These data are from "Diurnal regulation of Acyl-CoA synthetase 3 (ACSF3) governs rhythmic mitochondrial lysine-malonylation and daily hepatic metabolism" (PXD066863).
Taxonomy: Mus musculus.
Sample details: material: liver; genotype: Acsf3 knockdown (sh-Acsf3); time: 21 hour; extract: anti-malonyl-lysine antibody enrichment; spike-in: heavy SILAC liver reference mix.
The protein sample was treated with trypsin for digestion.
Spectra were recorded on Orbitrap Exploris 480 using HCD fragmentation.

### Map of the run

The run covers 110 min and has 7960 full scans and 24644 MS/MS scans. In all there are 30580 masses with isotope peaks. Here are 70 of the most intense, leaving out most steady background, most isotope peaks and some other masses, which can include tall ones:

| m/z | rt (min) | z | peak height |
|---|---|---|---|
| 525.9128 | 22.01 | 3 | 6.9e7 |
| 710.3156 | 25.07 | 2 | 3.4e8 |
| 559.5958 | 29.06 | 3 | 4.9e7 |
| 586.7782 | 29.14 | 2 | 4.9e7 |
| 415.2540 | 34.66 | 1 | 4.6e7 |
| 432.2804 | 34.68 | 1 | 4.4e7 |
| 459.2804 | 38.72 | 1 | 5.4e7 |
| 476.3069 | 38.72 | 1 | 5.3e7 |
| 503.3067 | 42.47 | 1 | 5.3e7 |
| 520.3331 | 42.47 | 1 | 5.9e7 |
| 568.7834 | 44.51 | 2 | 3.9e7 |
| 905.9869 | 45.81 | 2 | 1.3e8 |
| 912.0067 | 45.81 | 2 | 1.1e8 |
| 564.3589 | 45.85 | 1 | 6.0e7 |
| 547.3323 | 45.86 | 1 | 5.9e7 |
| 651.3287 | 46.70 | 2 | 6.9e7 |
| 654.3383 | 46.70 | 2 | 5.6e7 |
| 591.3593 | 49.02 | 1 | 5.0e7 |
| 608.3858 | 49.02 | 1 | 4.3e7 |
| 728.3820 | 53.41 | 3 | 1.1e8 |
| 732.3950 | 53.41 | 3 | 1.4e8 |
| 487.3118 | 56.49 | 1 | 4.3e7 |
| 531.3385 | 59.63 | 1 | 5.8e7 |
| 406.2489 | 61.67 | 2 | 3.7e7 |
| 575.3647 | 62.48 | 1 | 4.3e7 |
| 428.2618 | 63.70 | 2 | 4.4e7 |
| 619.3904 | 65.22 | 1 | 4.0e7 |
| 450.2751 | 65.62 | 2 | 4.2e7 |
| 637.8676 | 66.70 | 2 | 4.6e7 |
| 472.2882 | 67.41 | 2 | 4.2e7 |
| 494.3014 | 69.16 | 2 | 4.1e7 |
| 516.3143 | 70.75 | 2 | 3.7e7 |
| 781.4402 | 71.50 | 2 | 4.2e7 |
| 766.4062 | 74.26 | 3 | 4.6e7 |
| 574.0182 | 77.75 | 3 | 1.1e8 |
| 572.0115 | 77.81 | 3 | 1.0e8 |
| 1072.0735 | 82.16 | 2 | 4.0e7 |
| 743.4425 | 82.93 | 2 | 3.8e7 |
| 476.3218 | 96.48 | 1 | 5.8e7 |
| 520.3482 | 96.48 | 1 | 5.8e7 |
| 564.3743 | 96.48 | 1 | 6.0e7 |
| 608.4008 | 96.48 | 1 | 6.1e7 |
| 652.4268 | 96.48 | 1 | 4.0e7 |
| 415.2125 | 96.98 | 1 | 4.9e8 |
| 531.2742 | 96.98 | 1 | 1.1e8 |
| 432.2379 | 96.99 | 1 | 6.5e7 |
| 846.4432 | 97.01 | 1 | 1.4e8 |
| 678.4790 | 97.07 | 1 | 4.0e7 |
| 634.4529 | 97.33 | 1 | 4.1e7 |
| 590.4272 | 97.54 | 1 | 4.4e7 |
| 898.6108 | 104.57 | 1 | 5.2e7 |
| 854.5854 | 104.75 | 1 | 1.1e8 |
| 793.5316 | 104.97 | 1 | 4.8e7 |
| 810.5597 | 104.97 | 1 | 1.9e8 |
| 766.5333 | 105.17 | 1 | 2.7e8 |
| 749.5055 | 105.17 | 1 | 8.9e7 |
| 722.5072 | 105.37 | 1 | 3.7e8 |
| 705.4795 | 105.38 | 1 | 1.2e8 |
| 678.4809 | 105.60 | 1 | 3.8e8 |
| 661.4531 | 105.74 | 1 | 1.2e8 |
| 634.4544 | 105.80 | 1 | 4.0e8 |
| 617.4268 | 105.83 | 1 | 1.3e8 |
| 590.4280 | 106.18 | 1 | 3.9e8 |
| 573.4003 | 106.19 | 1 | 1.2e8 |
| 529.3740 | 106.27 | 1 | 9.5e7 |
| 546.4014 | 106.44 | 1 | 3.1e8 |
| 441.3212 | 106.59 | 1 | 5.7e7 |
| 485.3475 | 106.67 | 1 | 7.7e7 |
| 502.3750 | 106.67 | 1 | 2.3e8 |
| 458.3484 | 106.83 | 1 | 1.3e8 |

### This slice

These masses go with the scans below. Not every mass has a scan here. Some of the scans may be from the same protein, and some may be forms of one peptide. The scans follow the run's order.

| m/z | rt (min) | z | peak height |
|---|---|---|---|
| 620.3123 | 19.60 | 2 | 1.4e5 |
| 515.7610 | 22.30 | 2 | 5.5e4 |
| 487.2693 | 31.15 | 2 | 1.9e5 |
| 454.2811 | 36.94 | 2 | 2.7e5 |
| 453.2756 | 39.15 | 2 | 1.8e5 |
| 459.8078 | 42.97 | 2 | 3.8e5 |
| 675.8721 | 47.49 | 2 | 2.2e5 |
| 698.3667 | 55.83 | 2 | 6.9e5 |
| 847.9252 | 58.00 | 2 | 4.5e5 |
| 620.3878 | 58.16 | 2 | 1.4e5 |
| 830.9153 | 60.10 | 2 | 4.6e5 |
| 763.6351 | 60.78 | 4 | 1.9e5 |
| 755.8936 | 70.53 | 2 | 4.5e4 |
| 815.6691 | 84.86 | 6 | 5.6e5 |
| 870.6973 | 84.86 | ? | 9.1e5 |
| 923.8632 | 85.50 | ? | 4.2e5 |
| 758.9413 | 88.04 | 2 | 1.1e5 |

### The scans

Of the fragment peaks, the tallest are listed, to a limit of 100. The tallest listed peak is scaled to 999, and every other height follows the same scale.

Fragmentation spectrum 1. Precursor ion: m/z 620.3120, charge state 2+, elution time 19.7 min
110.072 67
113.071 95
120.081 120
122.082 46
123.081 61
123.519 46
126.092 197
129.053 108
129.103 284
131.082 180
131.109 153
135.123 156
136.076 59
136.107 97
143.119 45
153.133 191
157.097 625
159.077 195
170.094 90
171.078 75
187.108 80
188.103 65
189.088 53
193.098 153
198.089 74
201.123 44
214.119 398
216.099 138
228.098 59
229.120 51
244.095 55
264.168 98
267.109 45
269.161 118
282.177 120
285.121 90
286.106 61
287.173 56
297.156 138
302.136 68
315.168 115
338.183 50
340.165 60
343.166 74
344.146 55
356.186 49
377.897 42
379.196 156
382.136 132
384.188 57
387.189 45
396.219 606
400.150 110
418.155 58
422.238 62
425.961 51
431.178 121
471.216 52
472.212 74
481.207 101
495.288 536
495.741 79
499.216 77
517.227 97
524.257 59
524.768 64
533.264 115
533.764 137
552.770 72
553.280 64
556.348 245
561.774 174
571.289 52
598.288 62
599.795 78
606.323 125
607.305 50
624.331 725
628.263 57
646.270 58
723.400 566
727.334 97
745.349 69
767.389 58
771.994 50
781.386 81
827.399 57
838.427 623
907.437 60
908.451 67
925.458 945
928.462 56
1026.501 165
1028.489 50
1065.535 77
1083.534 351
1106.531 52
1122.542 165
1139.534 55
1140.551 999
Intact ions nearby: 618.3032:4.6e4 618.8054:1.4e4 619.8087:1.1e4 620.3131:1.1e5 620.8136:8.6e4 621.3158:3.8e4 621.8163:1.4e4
Leading candidate: VGGTSDVEVNEK[+6.0201]
Confidence in the match: very high
Source protein: 60 kDa heat shock protein, mitochondrial (Hspd1, P63038)
Peak annotations: 153.133 [y1]; 282.177 [y2]; 396.219 [y3]; 495.288 [y4]; 624.331 [y5]; 723.400 [y6]; 838.427 [y7]; 925.458 [y8]; 1026.501 [y9]; 1083.534 [y10]; 1140.551 [y11]; 157.097 [b2]; 214.119 [b3]; 315.168 [b4]; 517.227 [b6]; 135.123 [y1-H2O]; 136.107 [y1-NH3]; 264.168 [y2-H2O]; 379.196 [y3-NH3]; 606.323 [y5-H2O]; 607.305 [y5-NH3]; 533.264 [y10-H2O 2+]; 1122.542 [y11-H2O]; 561.774 [y11-H2O 2+]; 297.156 [b4-H2O]; 384.188 [b5-H2O]; 499.216 [b6-H2O]; 598.288 [b7-H2O]; 727.334 [b8-H2O]; 129.103 [a2]; 287.173 [a4]; 131.082 [GT-CO internal]; 159.077 [GT internal]; 171.078 [TS-H2O internal]; 189.088 [TS internal]; 198.089 [GGT-H2O internal]; 201.123 [VE-CO internal]; 216.099 [GGT internal]; 229.120 [VE internal]; 244.095 [NE internal]; 302.136 [SDV internal]; 344.146 [DVE internal]; 431.178 [SDVE internal]; 533.764 [y10-H2O 2+ isotope]

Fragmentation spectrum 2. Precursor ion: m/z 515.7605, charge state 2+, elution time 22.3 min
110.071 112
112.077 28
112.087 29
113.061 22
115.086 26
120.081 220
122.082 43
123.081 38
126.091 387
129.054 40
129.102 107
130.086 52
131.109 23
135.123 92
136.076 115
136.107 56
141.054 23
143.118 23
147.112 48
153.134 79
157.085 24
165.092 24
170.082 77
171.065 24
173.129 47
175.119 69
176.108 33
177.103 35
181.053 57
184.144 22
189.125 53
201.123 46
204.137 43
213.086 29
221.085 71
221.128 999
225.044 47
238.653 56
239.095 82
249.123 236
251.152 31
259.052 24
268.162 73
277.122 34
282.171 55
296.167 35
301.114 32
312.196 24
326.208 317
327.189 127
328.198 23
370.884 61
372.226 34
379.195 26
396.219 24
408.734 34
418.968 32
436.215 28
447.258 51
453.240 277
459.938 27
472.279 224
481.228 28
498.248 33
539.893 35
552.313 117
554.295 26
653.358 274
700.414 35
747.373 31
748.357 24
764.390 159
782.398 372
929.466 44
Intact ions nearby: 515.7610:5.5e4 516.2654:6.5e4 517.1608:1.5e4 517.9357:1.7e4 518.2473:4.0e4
Leading candidate: TFETVGQDK[+6.0201]
Confidence in the match: very high
Source protein: Medium-chain acyl-CoA ligase ACSF2, mitochondrial (Acsf2, Q8VCW8)
Peak annotations: 153.134 [y1]; 268.162 [y2]; 396.219 [y3]; 453.240 [y4]; 552.313 [y5]; 653.358 [y6]; 782.398 [y7]; 929.466 [y8]; 249.123 [b2]; 135.123 [y1-H2O]; 136.107 [y1-NH3]; 379.195 [y3-NH3]; 436.215 [y4-NH3]; 764.390 [y7-H2O]; 221.128 [a2]; 173.129 [TV-CO internal]; 201.123 [TV internal]; 301.114 [GQD internal]; 120.081 [immonium F]

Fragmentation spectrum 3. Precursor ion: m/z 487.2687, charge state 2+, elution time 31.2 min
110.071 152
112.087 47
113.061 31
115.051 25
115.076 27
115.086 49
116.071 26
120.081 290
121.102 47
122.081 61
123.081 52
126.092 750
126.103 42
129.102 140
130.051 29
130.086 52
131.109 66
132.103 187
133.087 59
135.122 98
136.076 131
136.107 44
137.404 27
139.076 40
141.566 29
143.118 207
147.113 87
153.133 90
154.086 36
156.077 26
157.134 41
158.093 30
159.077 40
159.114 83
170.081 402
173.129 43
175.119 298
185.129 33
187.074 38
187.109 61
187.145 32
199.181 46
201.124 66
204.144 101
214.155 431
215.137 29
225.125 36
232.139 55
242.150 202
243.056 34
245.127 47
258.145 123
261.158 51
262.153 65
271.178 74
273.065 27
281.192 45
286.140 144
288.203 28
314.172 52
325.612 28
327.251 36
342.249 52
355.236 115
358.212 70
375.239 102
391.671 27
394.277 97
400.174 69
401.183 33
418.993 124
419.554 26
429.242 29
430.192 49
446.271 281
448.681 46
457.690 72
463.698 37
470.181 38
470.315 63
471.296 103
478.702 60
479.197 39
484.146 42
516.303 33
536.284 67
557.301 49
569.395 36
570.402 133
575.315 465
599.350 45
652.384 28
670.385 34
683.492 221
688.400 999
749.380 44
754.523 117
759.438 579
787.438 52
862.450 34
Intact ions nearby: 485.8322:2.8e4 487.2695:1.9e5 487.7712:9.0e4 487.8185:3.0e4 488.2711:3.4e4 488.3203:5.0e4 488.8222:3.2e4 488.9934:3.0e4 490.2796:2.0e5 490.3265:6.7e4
Leading candidate: K[+86.0004]ALEAISR
Confidence in the match: very high
Source protein: Medium-chain acyl-CoA ligase ACSF2, mitochondrial (Acsf2, Q8VCW8)
Peak annotations: 175.119 [y1]; 262.153 [y2]; 375.239 [y3]; 446.271 [y4]; 575.315 [y5]; 688.400 [y6]; 759.438 [y7]; 286.140 [b2]; 158.093 [y1-NH3]; 245.127 [y2-NH3]; 358.212 [y3-NH3]; 429.242 [y4-NH3]; 557.301 [y5-H2O]; 670.385 [y6-H2O]; 187.109 [a1]; 258.145 [a2]; 314.172 [ALE internal]; 112.087 [immonium R-NH3]

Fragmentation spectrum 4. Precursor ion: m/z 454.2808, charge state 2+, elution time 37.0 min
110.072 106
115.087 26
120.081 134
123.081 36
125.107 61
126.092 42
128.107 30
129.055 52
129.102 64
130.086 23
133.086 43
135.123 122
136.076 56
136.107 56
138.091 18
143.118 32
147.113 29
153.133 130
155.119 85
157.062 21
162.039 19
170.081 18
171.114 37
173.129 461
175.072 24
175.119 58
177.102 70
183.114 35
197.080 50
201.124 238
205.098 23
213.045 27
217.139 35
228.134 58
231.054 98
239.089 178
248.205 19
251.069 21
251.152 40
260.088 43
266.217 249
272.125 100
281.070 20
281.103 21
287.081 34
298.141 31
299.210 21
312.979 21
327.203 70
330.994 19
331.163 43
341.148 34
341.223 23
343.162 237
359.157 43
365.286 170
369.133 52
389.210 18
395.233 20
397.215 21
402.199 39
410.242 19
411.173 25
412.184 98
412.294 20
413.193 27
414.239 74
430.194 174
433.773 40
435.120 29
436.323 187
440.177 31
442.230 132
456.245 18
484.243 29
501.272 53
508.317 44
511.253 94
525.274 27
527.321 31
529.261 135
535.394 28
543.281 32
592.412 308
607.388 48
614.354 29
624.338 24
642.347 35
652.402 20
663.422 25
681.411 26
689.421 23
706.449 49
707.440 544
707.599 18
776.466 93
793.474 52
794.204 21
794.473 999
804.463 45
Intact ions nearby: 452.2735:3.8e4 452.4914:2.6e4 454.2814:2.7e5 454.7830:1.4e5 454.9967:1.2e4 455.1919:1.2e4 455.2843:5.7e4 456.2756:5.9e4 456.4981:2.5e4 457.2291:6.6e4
Leading candidate: LSDGVAVLK[+6.0201]
Confidence in the match: very high
Source protein: 60 kDa heat shock protein, mitochondrial (Hspd1, P63038)
Peak annotations: 153.133 [y1]; 266.217 [y2]; 365.286 [y3]; 436.323 [y4]; 535.394 [y5]; 592.412 [y6]; 707.440 [y7]; 794.473 [y8]; 201.124 [b2]; 543.281 [b6]; 642.347 [b7]; 135.123 [y1-H2O]; 136.107 [y1-NH3]; 248.205 [y2-H2O]; 776.466 [y8-H2O]; 183.114 [b2-H2O]; 298.141 [b3-H2O]; 624.338 [b7-H2O]; 173.129 [a2]; 614.354 [a7]; 143.118 [VA-CO internal]; 171.114 [VA internal]; 228.134 [GVA internal]; 260.088 [SDG internal]; 272.125 [DGV internal]; 327.203 [GVAV internal]; 343.162 [DGVA internal]; 359.157 [SDGV internal]

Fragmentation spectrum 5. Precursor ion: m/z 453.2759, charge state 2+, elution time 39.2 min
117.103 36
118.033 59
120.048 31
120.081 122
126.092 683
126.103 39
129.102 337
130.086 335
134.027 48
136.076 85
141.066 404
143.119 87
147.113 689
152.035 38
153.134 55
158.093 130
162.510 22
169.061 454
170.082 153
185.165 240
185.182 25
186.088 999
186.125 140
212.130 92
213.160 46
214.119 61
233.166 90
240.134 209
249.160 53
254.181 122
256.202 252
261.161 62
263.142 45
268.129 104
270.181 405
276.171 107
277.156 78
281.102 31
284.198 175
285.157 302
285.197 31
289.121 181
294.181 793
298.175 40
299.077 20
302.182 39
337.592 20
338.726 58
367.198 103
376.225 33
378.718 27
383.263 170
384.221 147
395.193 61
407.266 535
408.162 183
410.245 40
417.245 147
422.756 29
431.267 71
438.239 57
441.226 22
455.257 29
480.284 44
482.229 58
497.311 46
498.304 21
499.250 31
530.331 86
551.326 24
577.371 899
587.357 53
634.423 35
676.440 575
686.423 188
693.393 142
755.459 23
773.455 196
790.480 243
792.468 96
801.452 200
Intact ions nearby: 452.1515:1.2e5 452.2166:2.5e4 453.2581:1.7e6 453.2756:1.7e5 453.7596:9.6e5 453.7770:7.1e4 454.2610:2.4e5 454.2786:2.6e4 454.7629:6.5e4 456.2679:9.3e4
Leading candidate: IVYLYTK[+6.0201]
Confidence in the match: high
Source protein: Large ribosomal subunit protein eL34 (Rpl34, Q9D1R9)
Peak annotations: 153.134 [y1]; 254.181 [y2]; 417.245 [y3]; 530.331 [y4]; 693.393 [y5]; 792.468 [y6]; 213.160 [b2]; 376.225 [b3]; 185.165 [a2]; 136.076 [immonium Y]

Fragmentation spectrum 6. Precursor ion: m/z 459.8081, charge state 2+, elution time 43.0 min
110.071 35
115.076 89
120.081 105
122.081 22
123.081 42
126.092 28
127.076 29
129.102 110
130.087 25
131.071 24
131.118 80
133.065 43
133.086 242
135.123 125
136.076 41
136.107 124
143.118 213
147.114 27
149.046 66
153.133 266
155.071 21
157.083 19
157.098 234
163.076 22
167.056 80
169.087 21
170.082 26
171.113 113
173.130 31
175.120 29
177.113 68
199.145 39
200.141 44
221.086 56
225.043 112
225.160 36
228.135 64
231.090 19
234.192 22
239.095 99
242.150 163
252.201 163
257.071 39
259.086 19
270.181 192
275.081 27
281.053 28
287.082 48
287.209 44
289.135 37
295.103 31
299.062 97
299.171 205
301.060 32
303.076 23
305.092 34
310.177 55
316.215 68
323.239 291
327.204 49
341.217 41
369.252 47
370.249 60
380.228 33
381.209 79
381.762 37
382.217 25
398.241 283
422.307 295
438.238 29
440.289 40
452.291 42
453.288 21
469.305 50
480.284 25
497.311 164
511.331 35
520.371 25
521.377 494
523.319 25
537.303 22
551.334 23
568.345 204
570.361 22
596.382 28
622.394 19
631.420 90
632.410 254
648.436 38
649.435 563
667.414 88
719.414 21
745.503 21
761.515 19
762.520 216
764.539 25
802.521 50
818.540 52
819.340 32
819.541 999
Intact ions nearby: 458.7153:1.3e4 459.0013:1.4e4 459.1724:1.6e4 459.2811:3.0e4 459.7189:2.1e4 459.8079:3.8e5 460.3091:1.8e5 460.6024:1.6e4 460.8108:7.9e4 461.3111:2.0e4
Leading candidate: VGLQVVAVK[+6.0201]
Confidence in the match: very high
Source protein: 60 kDa heat shock protein, mitochondrial (Hspd1, P63038)
Peak annotations: 153.133 [y1]; 252.201 [y2]; 323.239 [y3]; 422.307 [y4]; 521.377 [y5]; 649.435 [y6]; 762.520 [y7]; 381.762 [y7 2+]; 819.541 [y8]; 157.098 [b2]; 270.181 [b3]; 398.241 [b4]; 497.311 [b5]; 596.382 [b6]; 667.414 [b7]; 135.123 [y1-H2O]; 136.107 [y1-NH3]; 234.192 [y2-H2O]; 632.410 [y6-NH3]; 802.521 [y8-NH3]; 380.228 [b4-H2O]; 480.284 [b5-NH3]; 129.102 [a2]; 143.118 [GL-CO internal]; 171.113 [GL internal]; 199.145 [VV internal]; 200.141 [QV-CO internal]; 228.135 [QV internal]; 242.150 [LQ internal]; 299.171 [GLQ internal]; 327.204 [QVV internal]; 341.217 [LQV internal]; 369.252 [VVAV internal]; 440.289 [LQVV internal]

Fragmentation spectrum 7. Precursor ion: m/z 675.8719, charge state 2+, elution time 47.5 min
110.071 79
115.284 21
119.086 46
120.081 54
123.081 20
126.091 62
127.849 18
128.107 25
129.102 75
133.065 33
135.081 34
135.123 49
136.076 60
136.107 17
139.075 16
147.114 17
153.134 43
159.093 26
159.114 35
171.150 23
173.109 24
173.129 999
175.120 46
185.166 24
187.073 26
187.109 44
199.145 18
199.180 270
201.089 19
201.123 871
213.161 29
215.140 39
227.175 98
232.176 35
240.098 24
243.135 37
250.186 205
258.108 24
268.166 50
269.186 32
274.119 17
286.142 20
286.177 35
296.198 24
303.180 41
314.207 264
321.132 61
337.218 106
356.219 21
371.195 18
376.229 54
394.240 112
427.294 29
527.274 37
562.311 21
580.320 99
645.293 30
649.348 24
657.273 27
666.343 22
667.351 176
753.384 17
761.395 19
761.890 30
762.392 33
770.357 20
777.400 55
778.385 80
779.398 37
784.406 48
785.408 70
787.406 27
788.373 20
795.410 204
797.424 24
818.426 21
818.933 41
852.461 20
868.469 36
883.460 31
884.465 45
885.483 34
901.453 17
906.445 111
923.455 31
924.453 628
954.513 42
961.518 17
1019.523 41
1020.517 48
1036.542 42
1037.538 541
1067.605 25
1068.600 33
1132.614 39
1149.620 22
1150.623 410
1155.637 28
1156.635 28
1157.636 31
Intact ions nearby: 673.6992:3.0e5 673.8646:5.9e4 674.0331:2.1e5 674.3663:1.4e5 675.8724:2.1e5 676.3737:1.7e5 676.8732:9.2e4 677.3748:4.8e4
Leading candidate: TVIIEQSWGSPK[+6.0201]
Confidence in the match: very high
Source protein: 60 kDa heat shock protein, mitochondrial (Hspd1, P63038)
Peak annotations: 153.134 [y1]; 250.186 [y2]; 337.218 [y3]; 394.240 [y4]; 580.320 [y5]; 667.351 [y6]; 795.410 [y7]; 924.453 [y8]; 1037.538 [y9]; 1150.623 [y10]; 201.123 [b2]; 314.207 [b3]; 427.294 [b4]; 135.123 [y1-H2O]; 136.107 [y1-NH3]; 232.176 [y2-H2O]; 376.229 [y4-H2O]; 562.311 [y5-H2O]; 777.400 [y7-H2O]; 778.385 [y7-NH3]; 906.445 [y8-H2O]; 1019.523 [y9-H2O]; 1020.517 [y9-NH3]; 1132.614 [y10-H2O]; 296.198 [b3-H2O]; 173.129 [a2]; 185.166 [VI-CO internal]; 199.180 [II-CO internal]; 213.161 [VI internal]; 215.140 [IE-CO internal]; 227.175 [II internal]; 240.098 [EQ-H2O internal]; 243.135 [IE internal]; 258.108 [EQ internal]; 274.119 [SW internal]; 356.219 [IIE internal]; 371.195 [IEQ internal]; 159.093 [immonium W]

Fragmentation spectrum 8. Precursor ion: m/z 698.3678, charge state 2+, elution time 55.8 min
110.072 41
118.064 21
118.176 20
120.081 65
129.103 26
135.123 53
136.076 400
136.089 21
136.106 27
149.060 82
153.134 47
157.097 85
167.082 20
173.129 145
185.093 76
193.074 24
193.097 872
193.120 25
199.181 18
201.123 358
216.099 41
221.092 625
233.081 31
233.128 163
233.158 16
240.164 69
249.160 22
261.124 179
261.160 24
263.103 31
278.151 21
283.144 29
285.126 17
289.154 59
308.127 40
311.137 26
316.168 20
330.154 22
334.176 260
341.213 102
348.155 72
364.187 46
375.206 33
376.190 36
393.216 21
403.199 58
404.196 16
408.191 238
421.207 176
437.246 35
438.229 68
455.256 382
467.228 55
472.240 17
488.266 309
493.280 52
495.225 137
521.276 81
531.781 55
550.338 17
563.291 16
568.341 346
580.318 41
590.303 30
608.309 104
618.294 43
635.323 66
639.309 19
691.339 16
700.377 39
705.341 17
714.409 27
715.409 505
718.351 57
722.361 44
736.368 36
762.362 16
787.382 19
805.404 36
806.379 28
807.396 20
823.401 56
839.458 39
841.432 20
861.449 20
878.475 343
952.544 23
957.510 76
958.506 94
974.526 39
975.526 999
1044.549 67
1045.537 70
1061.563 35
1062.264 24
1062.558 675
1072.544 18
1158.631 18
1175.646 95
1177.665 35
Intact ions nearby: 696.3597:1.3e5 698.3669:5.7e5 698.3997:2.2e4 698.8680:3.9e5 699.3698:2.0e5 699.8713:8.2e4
Leading candidate: GYISPYFINTSK[+6.0201]
Confidence in the match: very high
Source protein: 60 kDa heat shock protein, mitochondrial (Hspd1, P63038)
Peak annotations: 153.134 [y1]; 240.164 [y2]; 341.213 [y3]; 455.256 [y4]; 568.341 [y5]; 715.409 [y6]; 878.475 [y7]; 975.526 [y8]; 488.266 [y8 2+]; 1062.558 [y9]; 531.781 [y9 2+]; 1175.646 [y10]; 221.092 [b2]; 334.176 [b3]; 421.207 [b4]; 135.123 [y1-H2O]; 136.106 [y1-NH3]; 437.246 [y4-H2O]; 438.229 [y4-NH3]; 861.449 [y7-NH3]; 957.510 [y8-H2O]; 958.506 [y8-NH3]; 1044.549 [y9-H2O]; 1045.537 [y9-NH3]; 316.168 [b3-H2O]; 403.199 [b4-H2O]; 193.097 [a2]; 393.216 [a4]; 157.097 [SP-CO internal]; 167.082 [SP-H2O internal]; 173.129 [IS-CO internal]; 185.093 [SP internal]; 201.123 [IS internal]; 216.099 [NT internal]; 233.128 [PY-CO internal]; 261.124 [PY internal]; 261.160 [FI internal]; 283.144 [YF-CO internal]; 311.137 [YF internal]; 348.155 [SPY internal]; 364.187 [YIS internal]; 375.206 [FIN internal]; 408.191 [PYF internal]; 495.225 [SPYF internal]; 521.276 [PYFI internal]; 635.323 [PYFIN internal]; 736.368 [PYFINT internal]; 120.081 [immonium F]; 136.076 [immonium Y]

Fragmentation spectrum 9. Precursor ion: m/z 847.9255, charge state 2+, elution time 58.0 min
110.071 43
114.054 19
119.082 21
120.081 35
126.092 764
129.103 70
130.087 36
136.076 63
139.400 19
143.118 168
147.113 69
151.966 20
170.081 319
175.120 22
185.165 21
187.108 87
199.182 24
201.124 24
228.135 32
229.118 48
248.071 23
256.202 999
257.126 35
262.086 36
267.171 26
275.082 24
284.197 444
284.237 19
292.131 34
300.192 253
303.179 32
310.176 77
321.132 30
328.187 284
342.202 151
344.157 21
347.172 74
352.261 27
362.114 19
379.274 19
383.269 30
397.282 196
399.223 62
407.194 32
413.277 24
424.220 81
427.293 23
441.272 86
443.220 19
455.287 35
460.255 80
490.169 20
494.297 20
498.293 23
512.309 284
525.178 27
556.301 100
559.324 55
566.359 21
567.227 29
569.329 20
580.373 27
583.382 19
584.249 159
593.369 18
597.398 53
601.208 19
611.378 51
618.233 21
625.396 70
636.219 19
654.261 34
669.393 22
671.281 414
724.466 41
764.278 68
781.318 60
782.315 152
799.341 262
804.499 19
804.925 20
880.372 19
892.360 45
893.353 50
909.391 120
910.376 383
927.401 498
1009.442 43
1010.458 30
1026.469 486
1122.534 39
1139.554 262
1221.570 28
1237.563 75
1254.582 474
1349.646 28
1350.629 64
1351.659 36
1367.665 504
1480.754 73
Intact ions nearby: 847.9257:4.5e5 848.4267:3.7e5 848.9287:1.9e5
Leading candidate: K[+86.0004]LLDLVQQSC[+57.0215]NYK
Confidence in the match: very high
Source protein: NHP2-like protein 1 (Snu13, Q9D0T1)
Peak annotations: 147.113 [y1]; 310.176 [y2]; 424.220 [y3]; 584.249 [y4]; 671.281 [y5]; 799.341 [y6]; 927.401 [y7]; 1026.469 [y8]; 1139.554 [y9]; 1254.582 [y10]; 1367.665 [y11]; 1480.754 [y12]; 328.187 [b2]; 441.272 [b3]; 556.301 [b4]; 129.103 [y1-H2O]; 130.087 [y1-NH3]; 407.194 [y3-NH3]; 567.227 [y4-NH3]; 654.261 [y5-NH3]; 782.315 [y6-NH3]; 909.391 [y7-H2O]; 910.376 [y7-NH3]; 1009.442 [y8-NH3]; 1122.534 [y9-NH3]; 1237.563 [y10-NH3]; 1349.646 [y11-H2O]; 1350.629 [y11-NH3]; 187.108 [a1]; 300.192 [a2]; 413.277 [a3]; 201.124 [LD-CO internal]; 228.135 [VQ internal]; 229.118 [LD internal]; 248.071 [SC[+57.0215] internal]; 257.126 [QQ internal]; 275.082 [C[+57.0215]N internal]; 342.202 [LLD internal]; 344.157 [QQS internal]; 362.114 [SC[+57.0215]N internal]; 455.287 [LLDL internal]; 490.169 [QSC[+57.0215]N internal]; 525.178 [SC[+57.0215]NY internal]; 136.076 [immonium Y]

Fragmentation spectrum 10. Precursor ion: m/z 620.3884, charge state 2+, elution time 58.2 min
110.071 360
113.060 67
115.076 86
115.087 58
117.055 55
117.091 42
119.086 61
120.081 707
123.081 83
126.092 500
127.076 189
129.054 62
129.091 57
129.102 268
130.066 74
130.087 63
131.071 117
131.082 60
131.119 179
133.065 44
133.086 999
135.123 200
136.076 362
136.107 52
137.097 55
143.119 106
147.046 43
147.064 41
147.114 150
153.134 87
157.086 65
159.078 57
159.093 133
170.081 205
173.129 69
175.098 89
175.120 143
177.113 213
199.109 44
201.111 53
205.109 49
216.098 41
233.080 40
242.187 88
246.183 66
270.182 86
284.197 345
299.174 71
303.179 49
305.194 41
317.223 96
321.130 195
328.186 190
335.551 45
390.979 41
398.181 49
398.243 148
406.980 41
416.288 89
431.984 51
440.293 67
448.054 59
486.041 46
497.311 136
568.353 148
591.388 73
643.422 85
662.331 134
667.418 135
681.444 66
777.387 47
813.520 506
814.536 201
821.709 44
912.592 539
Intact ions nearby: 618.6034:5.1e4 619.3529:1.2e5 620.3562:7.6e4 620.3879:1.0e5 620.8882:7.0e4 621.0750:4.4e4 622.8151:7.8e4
Leading candidate: LK[+86.0004]VGLQVVAVK
Confidence in the match: very high
Source protein: 60 kDa heat shock protein, mitochondrial (Hspd1, P63038)
Peak annotations: 147.114 [y1]; 246.183 [y2]; 317.223 [y3]; 416.288 [y4]; 643.422 [y6]; 813.520 [y8]; 912.592 [y9]; 328.186 [b2]; 129.102 [y1-H2O]; 130.087 [y1-NH3]

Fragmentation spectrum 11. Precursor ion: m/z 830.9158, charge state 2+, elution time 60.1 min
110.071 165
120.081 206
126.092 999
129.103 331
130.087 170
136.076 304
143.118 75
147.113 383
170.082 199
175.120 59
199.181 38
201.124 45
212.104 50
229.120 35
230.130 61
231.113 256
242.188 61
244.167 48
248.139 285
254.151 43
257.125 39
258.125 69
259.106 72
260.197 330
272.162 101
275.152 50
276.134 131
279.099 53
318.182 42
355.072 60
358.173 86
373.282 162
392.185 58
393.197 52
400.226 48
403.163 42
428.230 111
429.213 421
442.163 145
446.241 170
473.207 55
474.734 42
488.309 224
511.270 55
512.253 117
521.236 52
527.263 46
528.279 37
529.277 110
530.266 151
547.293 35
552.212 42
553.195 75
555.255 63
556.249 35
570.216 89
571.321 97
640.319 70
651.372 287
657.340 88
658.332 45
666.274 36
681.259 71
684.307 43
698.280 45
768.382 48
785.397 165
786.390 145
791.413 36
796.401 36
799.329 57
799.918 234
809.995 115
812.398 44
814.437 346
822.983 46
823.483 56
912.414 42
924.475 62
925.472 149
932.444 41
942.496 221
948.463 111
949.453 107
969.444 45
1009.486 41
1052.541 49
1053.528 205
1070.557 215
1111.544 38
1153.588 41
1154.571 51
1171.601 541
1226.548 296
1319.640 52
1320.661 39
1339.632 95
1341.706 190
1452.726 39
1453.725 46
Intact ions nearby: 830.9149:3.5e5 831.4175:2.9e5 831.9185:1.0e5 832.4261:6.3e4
Leading candidate: QFK[+86.0004]TQQYYDILK
Confidence in the match: very high
Source protein: Medium-chain acyl-CoA ligase ACSF2, mitochondrial (Acsf2, Q8VCW8)
Peak annotations: 147.113 [y1]; 260.197 [y2]; 373.282 [y3]; 488.309 [y4]; 651.372 [y5]; 814.437 [y6]; 942.496 [y7]; 1070.557 [y8]; 1171.601 [y9]; 276.134 [b2]; 129.103 [y1-H2O]; 130.087 [y1-NH3]; 242.188 [y2-H2O]; 925.472 [y7-NH3]; 1052.541 [y8-H2O]; 1053.528 [y8-NH3]; 527.263 [y8-NH3 2+]; 1153.588 [y9-H2O]; 1154.571 [y9-NH3]; 258.125 [b2-H2O]; 259.106 [b2-NH3]; 473.207 [b3-NH3]; 248.139 [a2]; 358.173 [TQQ internal]; 392.185 [YDI internal]; 442.163 [YYD internal]; 521.236 [TQQY internal]; 120.081 [immonium F]; 136.076 [immonium Y]

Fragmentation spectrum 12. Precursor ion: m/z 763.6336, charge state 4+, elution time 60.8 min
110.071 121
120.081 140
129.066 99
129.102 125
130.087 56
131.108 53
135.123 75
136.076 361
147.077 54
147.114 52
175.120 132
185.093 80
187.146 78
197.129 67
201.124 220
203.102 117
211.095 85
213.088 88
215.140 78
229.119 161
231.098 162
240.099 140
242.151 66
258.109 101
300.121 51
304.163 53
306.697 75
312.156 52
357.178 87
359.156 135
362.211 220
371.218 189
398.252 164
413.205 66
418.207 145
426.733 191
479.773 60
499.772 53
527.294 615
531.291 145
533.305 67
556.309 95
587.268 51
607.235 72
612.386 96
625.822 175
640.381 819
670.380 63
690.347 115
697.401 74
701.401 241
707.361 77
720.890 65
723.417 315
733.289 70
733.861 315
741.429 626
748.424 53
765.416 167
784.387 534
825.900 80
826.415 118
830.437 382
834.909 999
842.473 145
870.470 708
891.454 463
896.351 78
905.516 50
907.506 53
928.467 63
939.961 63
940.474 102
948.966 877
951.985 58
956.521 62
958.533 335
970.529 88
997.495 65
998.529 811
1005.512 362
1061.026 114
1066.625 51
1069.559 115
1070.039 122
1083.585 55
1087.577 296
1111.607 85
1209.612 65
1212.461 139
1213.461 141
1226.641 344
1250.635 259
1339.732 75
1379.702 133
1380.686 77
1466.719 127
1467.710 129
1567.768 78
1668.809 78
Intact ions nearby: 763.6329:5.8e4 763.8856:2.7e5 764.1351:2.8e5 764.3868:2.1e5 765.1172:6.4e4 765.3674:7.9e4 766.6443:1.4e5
Leading candidate: RIQEITEQLDITTSEYEKEK[+86.0004]LNER
Confidence in the match: low
Runners-up: RIQEITEQLDITTSEYEK[+86.0004]EKLNER [low]
Localization is not certain.
Source protein: 60 kDa heat shock protein, mitochondrial (Hspd1, P63038)
Peak annotations, assuming the first: 175.120 [y1]; 304.163 [y2]; 418.207 [y3]; 531.291 [y4]; 398.252 [b3]; 527.294 [b4]; 640.381 [b5]; 741.429 [b6]; 371.218 [b6 2+]; 870.470 [b7]; 998.529 [b8]; 499.772 [b8 2+]; 1111.607 [b9]; 556.309 [b9 2+]; 1226.641 [b10]; 1339.732 [b11]; 720.890 [b12 2+]; 723.417 [b6-H2O]; 362.211 [b6-H2O 2+]; 426.733 [b7-H2O 2+]; 1209.612 [b10-NH3]; 951.985 [b16-H2O 2+]; 612.386 [a5]; 842.473 [a7]; 970.529 [a8]; 357.178 [QLD internal]; 359.156 [TEQ internal]; 136.076 [immonium Y]

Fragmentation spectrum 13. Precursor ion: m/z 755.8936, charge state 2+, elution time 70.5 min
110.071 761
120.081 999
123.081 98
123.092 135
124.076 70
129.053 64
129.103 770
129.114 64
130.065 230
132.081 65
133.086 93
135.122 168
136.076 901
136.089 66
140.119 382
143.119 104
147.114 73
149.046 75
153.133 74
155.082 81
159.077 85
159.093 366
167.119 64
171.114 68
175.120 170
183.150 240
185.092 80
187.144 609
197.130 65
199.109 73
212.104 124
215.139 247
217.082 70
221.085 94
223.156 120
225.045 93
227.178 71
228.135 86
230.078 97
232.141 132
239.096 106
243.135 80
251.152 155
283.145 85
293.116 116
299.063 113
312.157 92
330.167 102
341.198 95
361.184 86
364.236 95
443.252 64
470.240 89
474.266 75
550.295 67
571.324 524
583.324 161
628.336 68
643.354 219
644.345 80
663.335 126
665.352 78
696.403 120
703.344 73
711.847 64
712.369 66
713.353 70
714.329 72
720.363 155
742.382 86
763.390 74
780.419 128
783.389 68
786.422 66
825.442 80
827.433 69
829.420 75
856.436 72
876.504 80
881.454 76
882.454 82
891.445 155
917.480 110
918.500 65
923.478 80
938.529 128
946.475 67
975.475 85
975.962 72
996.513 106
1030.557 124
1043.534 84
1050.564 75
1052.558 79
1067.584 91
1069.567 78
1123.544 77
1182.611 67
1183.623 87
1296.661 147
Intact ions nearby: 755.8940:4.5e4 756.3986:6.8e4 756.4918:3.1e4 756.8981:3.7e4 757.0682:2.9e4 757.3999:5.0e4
Leading candidate: TLNDELEIIEGMK[+6.0201]
Confidence in the match: high
Source protein: 60 kDa heat shock protein, mitochondrial (Hspd1, P63038)
Peak annotations: 153.133 [y1]; 341.198 [y3]; 470.240 [y4]; 583.324 [y5]; 696.403 [y6]; 825.442 [y7]; 938.529 [y8]; 1067.584 [y9]; 1182.611 [y10]; 1296.661 [y11]; 215.139 [b2]; 135.122 [y1-H2O]; 1050.564 [y9-NH3]; 197.130 [b2-H2O]; 312.157 [b3-NH3]; 187.144 [a2]; 1183.623 [y10 isotope]

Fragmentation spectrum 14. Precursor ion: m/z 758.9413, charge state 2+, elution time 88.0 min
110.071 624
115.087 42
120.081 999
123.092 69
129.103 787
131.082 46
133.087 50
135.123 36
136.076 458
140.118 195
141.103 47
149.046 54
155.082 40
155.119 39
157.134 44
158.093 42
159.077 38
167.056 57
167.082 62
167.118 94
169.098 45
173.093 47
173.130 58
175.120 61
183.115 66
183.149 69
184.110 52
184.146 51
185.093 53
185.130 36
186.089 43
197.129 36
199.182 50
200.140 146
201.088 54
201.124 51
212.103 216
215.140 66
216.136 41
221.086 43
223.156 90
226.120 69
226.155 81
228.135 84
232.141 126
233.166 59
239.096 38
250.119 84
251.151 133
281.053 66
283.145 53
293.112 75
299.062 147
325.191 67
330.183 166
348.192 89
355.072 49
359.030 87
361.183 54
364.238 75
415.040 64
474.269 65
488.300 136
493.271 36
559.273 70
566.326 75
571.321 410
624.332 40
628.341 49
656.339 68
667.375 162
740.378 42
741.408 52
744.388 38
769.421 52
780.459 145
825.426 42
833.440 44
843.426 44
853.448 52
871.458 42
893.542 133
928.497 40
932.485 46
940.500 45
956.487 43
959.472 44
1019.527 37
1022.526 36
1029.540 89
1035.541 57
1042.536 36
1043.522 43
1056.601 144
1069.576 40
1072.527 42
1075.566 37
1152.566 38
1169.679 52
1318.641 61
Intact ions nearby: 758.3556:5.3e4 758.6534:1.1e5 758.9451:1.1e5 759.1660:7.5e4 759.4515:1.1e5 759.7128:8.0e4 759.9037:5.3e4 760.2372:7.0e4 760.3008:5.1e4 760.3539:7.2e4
Leading candidate: LSFLYLITGNLEK[+6.0201]
Confidence in the match: very high
Source protein: Coatomer subunit alpha (Copa, Q8CIE6)
Peak annotations: 566.326 [y5]; 667.375 [y6]; 780.459 [y7]; 893.542 [y8]; 1056.601 [y9]; 1169.679 [y10]; 201.124 [b2]; 348.192 [b3]; 624.332 [b5]; 135.123 [y1-H2O]; 325.191 [y6-H2O 2+]; 183.115 [b2-H2O]; 330.183 [b3-H2O]; 173.130 [a2]; 120.081 [immonium F]; 136.076 [immonium Y]

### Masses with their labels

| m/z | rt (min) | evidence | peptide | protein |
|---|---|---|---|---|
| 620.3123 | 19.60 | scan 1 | VGGTSDVEVNEK[+6.0201] | Hspd1 |
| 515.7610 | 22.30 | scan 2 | TFETVGQDK[+6.0201] | Acsf2 |
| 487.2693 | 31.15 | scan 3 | K[+86.0004]ALEAISR | Acsf2 |
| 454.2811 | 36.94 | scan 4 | LSDGVAVLK[+6.0201] | Hspd1 |
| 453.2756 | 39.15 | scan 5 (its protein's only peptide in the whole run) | IVYLYTK[+6.0201] | Rpl34 (rests on one peptide) |
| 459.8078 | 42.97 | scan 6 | VGLQVVAVK[+6.0201] | Hspd1 |
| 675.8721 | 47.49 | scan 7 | TVIIEQSWGSPK[+6.0201] | Hspd1 |
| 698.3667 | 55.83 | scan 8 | GYISPYFINTSK[+6.0201] | Hspd1 |
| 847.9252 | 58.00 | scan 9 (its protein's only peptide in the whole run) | K[+86.0004]LLDLVQQSC[+57.0215]NYK | Snu13 (rests on one peptide) |
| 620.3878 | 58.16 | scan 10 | LK[+86.0004]VGLQVVAVK | Hspd1 |
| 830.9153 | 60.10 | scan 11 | QFK[+86.0004]TQQYYDILK | Acsf2 |
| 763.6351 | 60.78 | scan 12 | RIQEITEQLDITTSEYEKEK[+86.0004]LNER (site uncertain) | Hspd1 |
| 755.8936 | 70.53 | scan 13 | TLNDELEIIEGMK[+6.0201] | Hspd1 |
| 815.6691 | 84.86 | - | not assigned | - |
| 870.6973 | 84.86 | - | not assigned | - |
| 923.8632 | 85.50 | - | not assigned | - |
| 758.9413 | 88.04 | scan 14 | LSFLYLITGNLEK[+6.0201] | Copa |

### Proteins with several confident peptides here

- Scans 1, 4, 6, 7, 8, 10, 12 and 13: 8 peptides of 60 kDa heat shock protein, mitochondrial (Hspd1, P63038). These scans cover residues 61-72, 206-218, 222-233, 291-301, 370-393 and 397-417 of its 573 residues.
- Scans 2, 3 and 11: 3 peptides of Medium-chain acyl-CoA ligase ACSF2, mitochondrial (Acsf2, Q8VCW8). These scans cover residues 180-191, 340-347 and 479-487 of its 615 residues.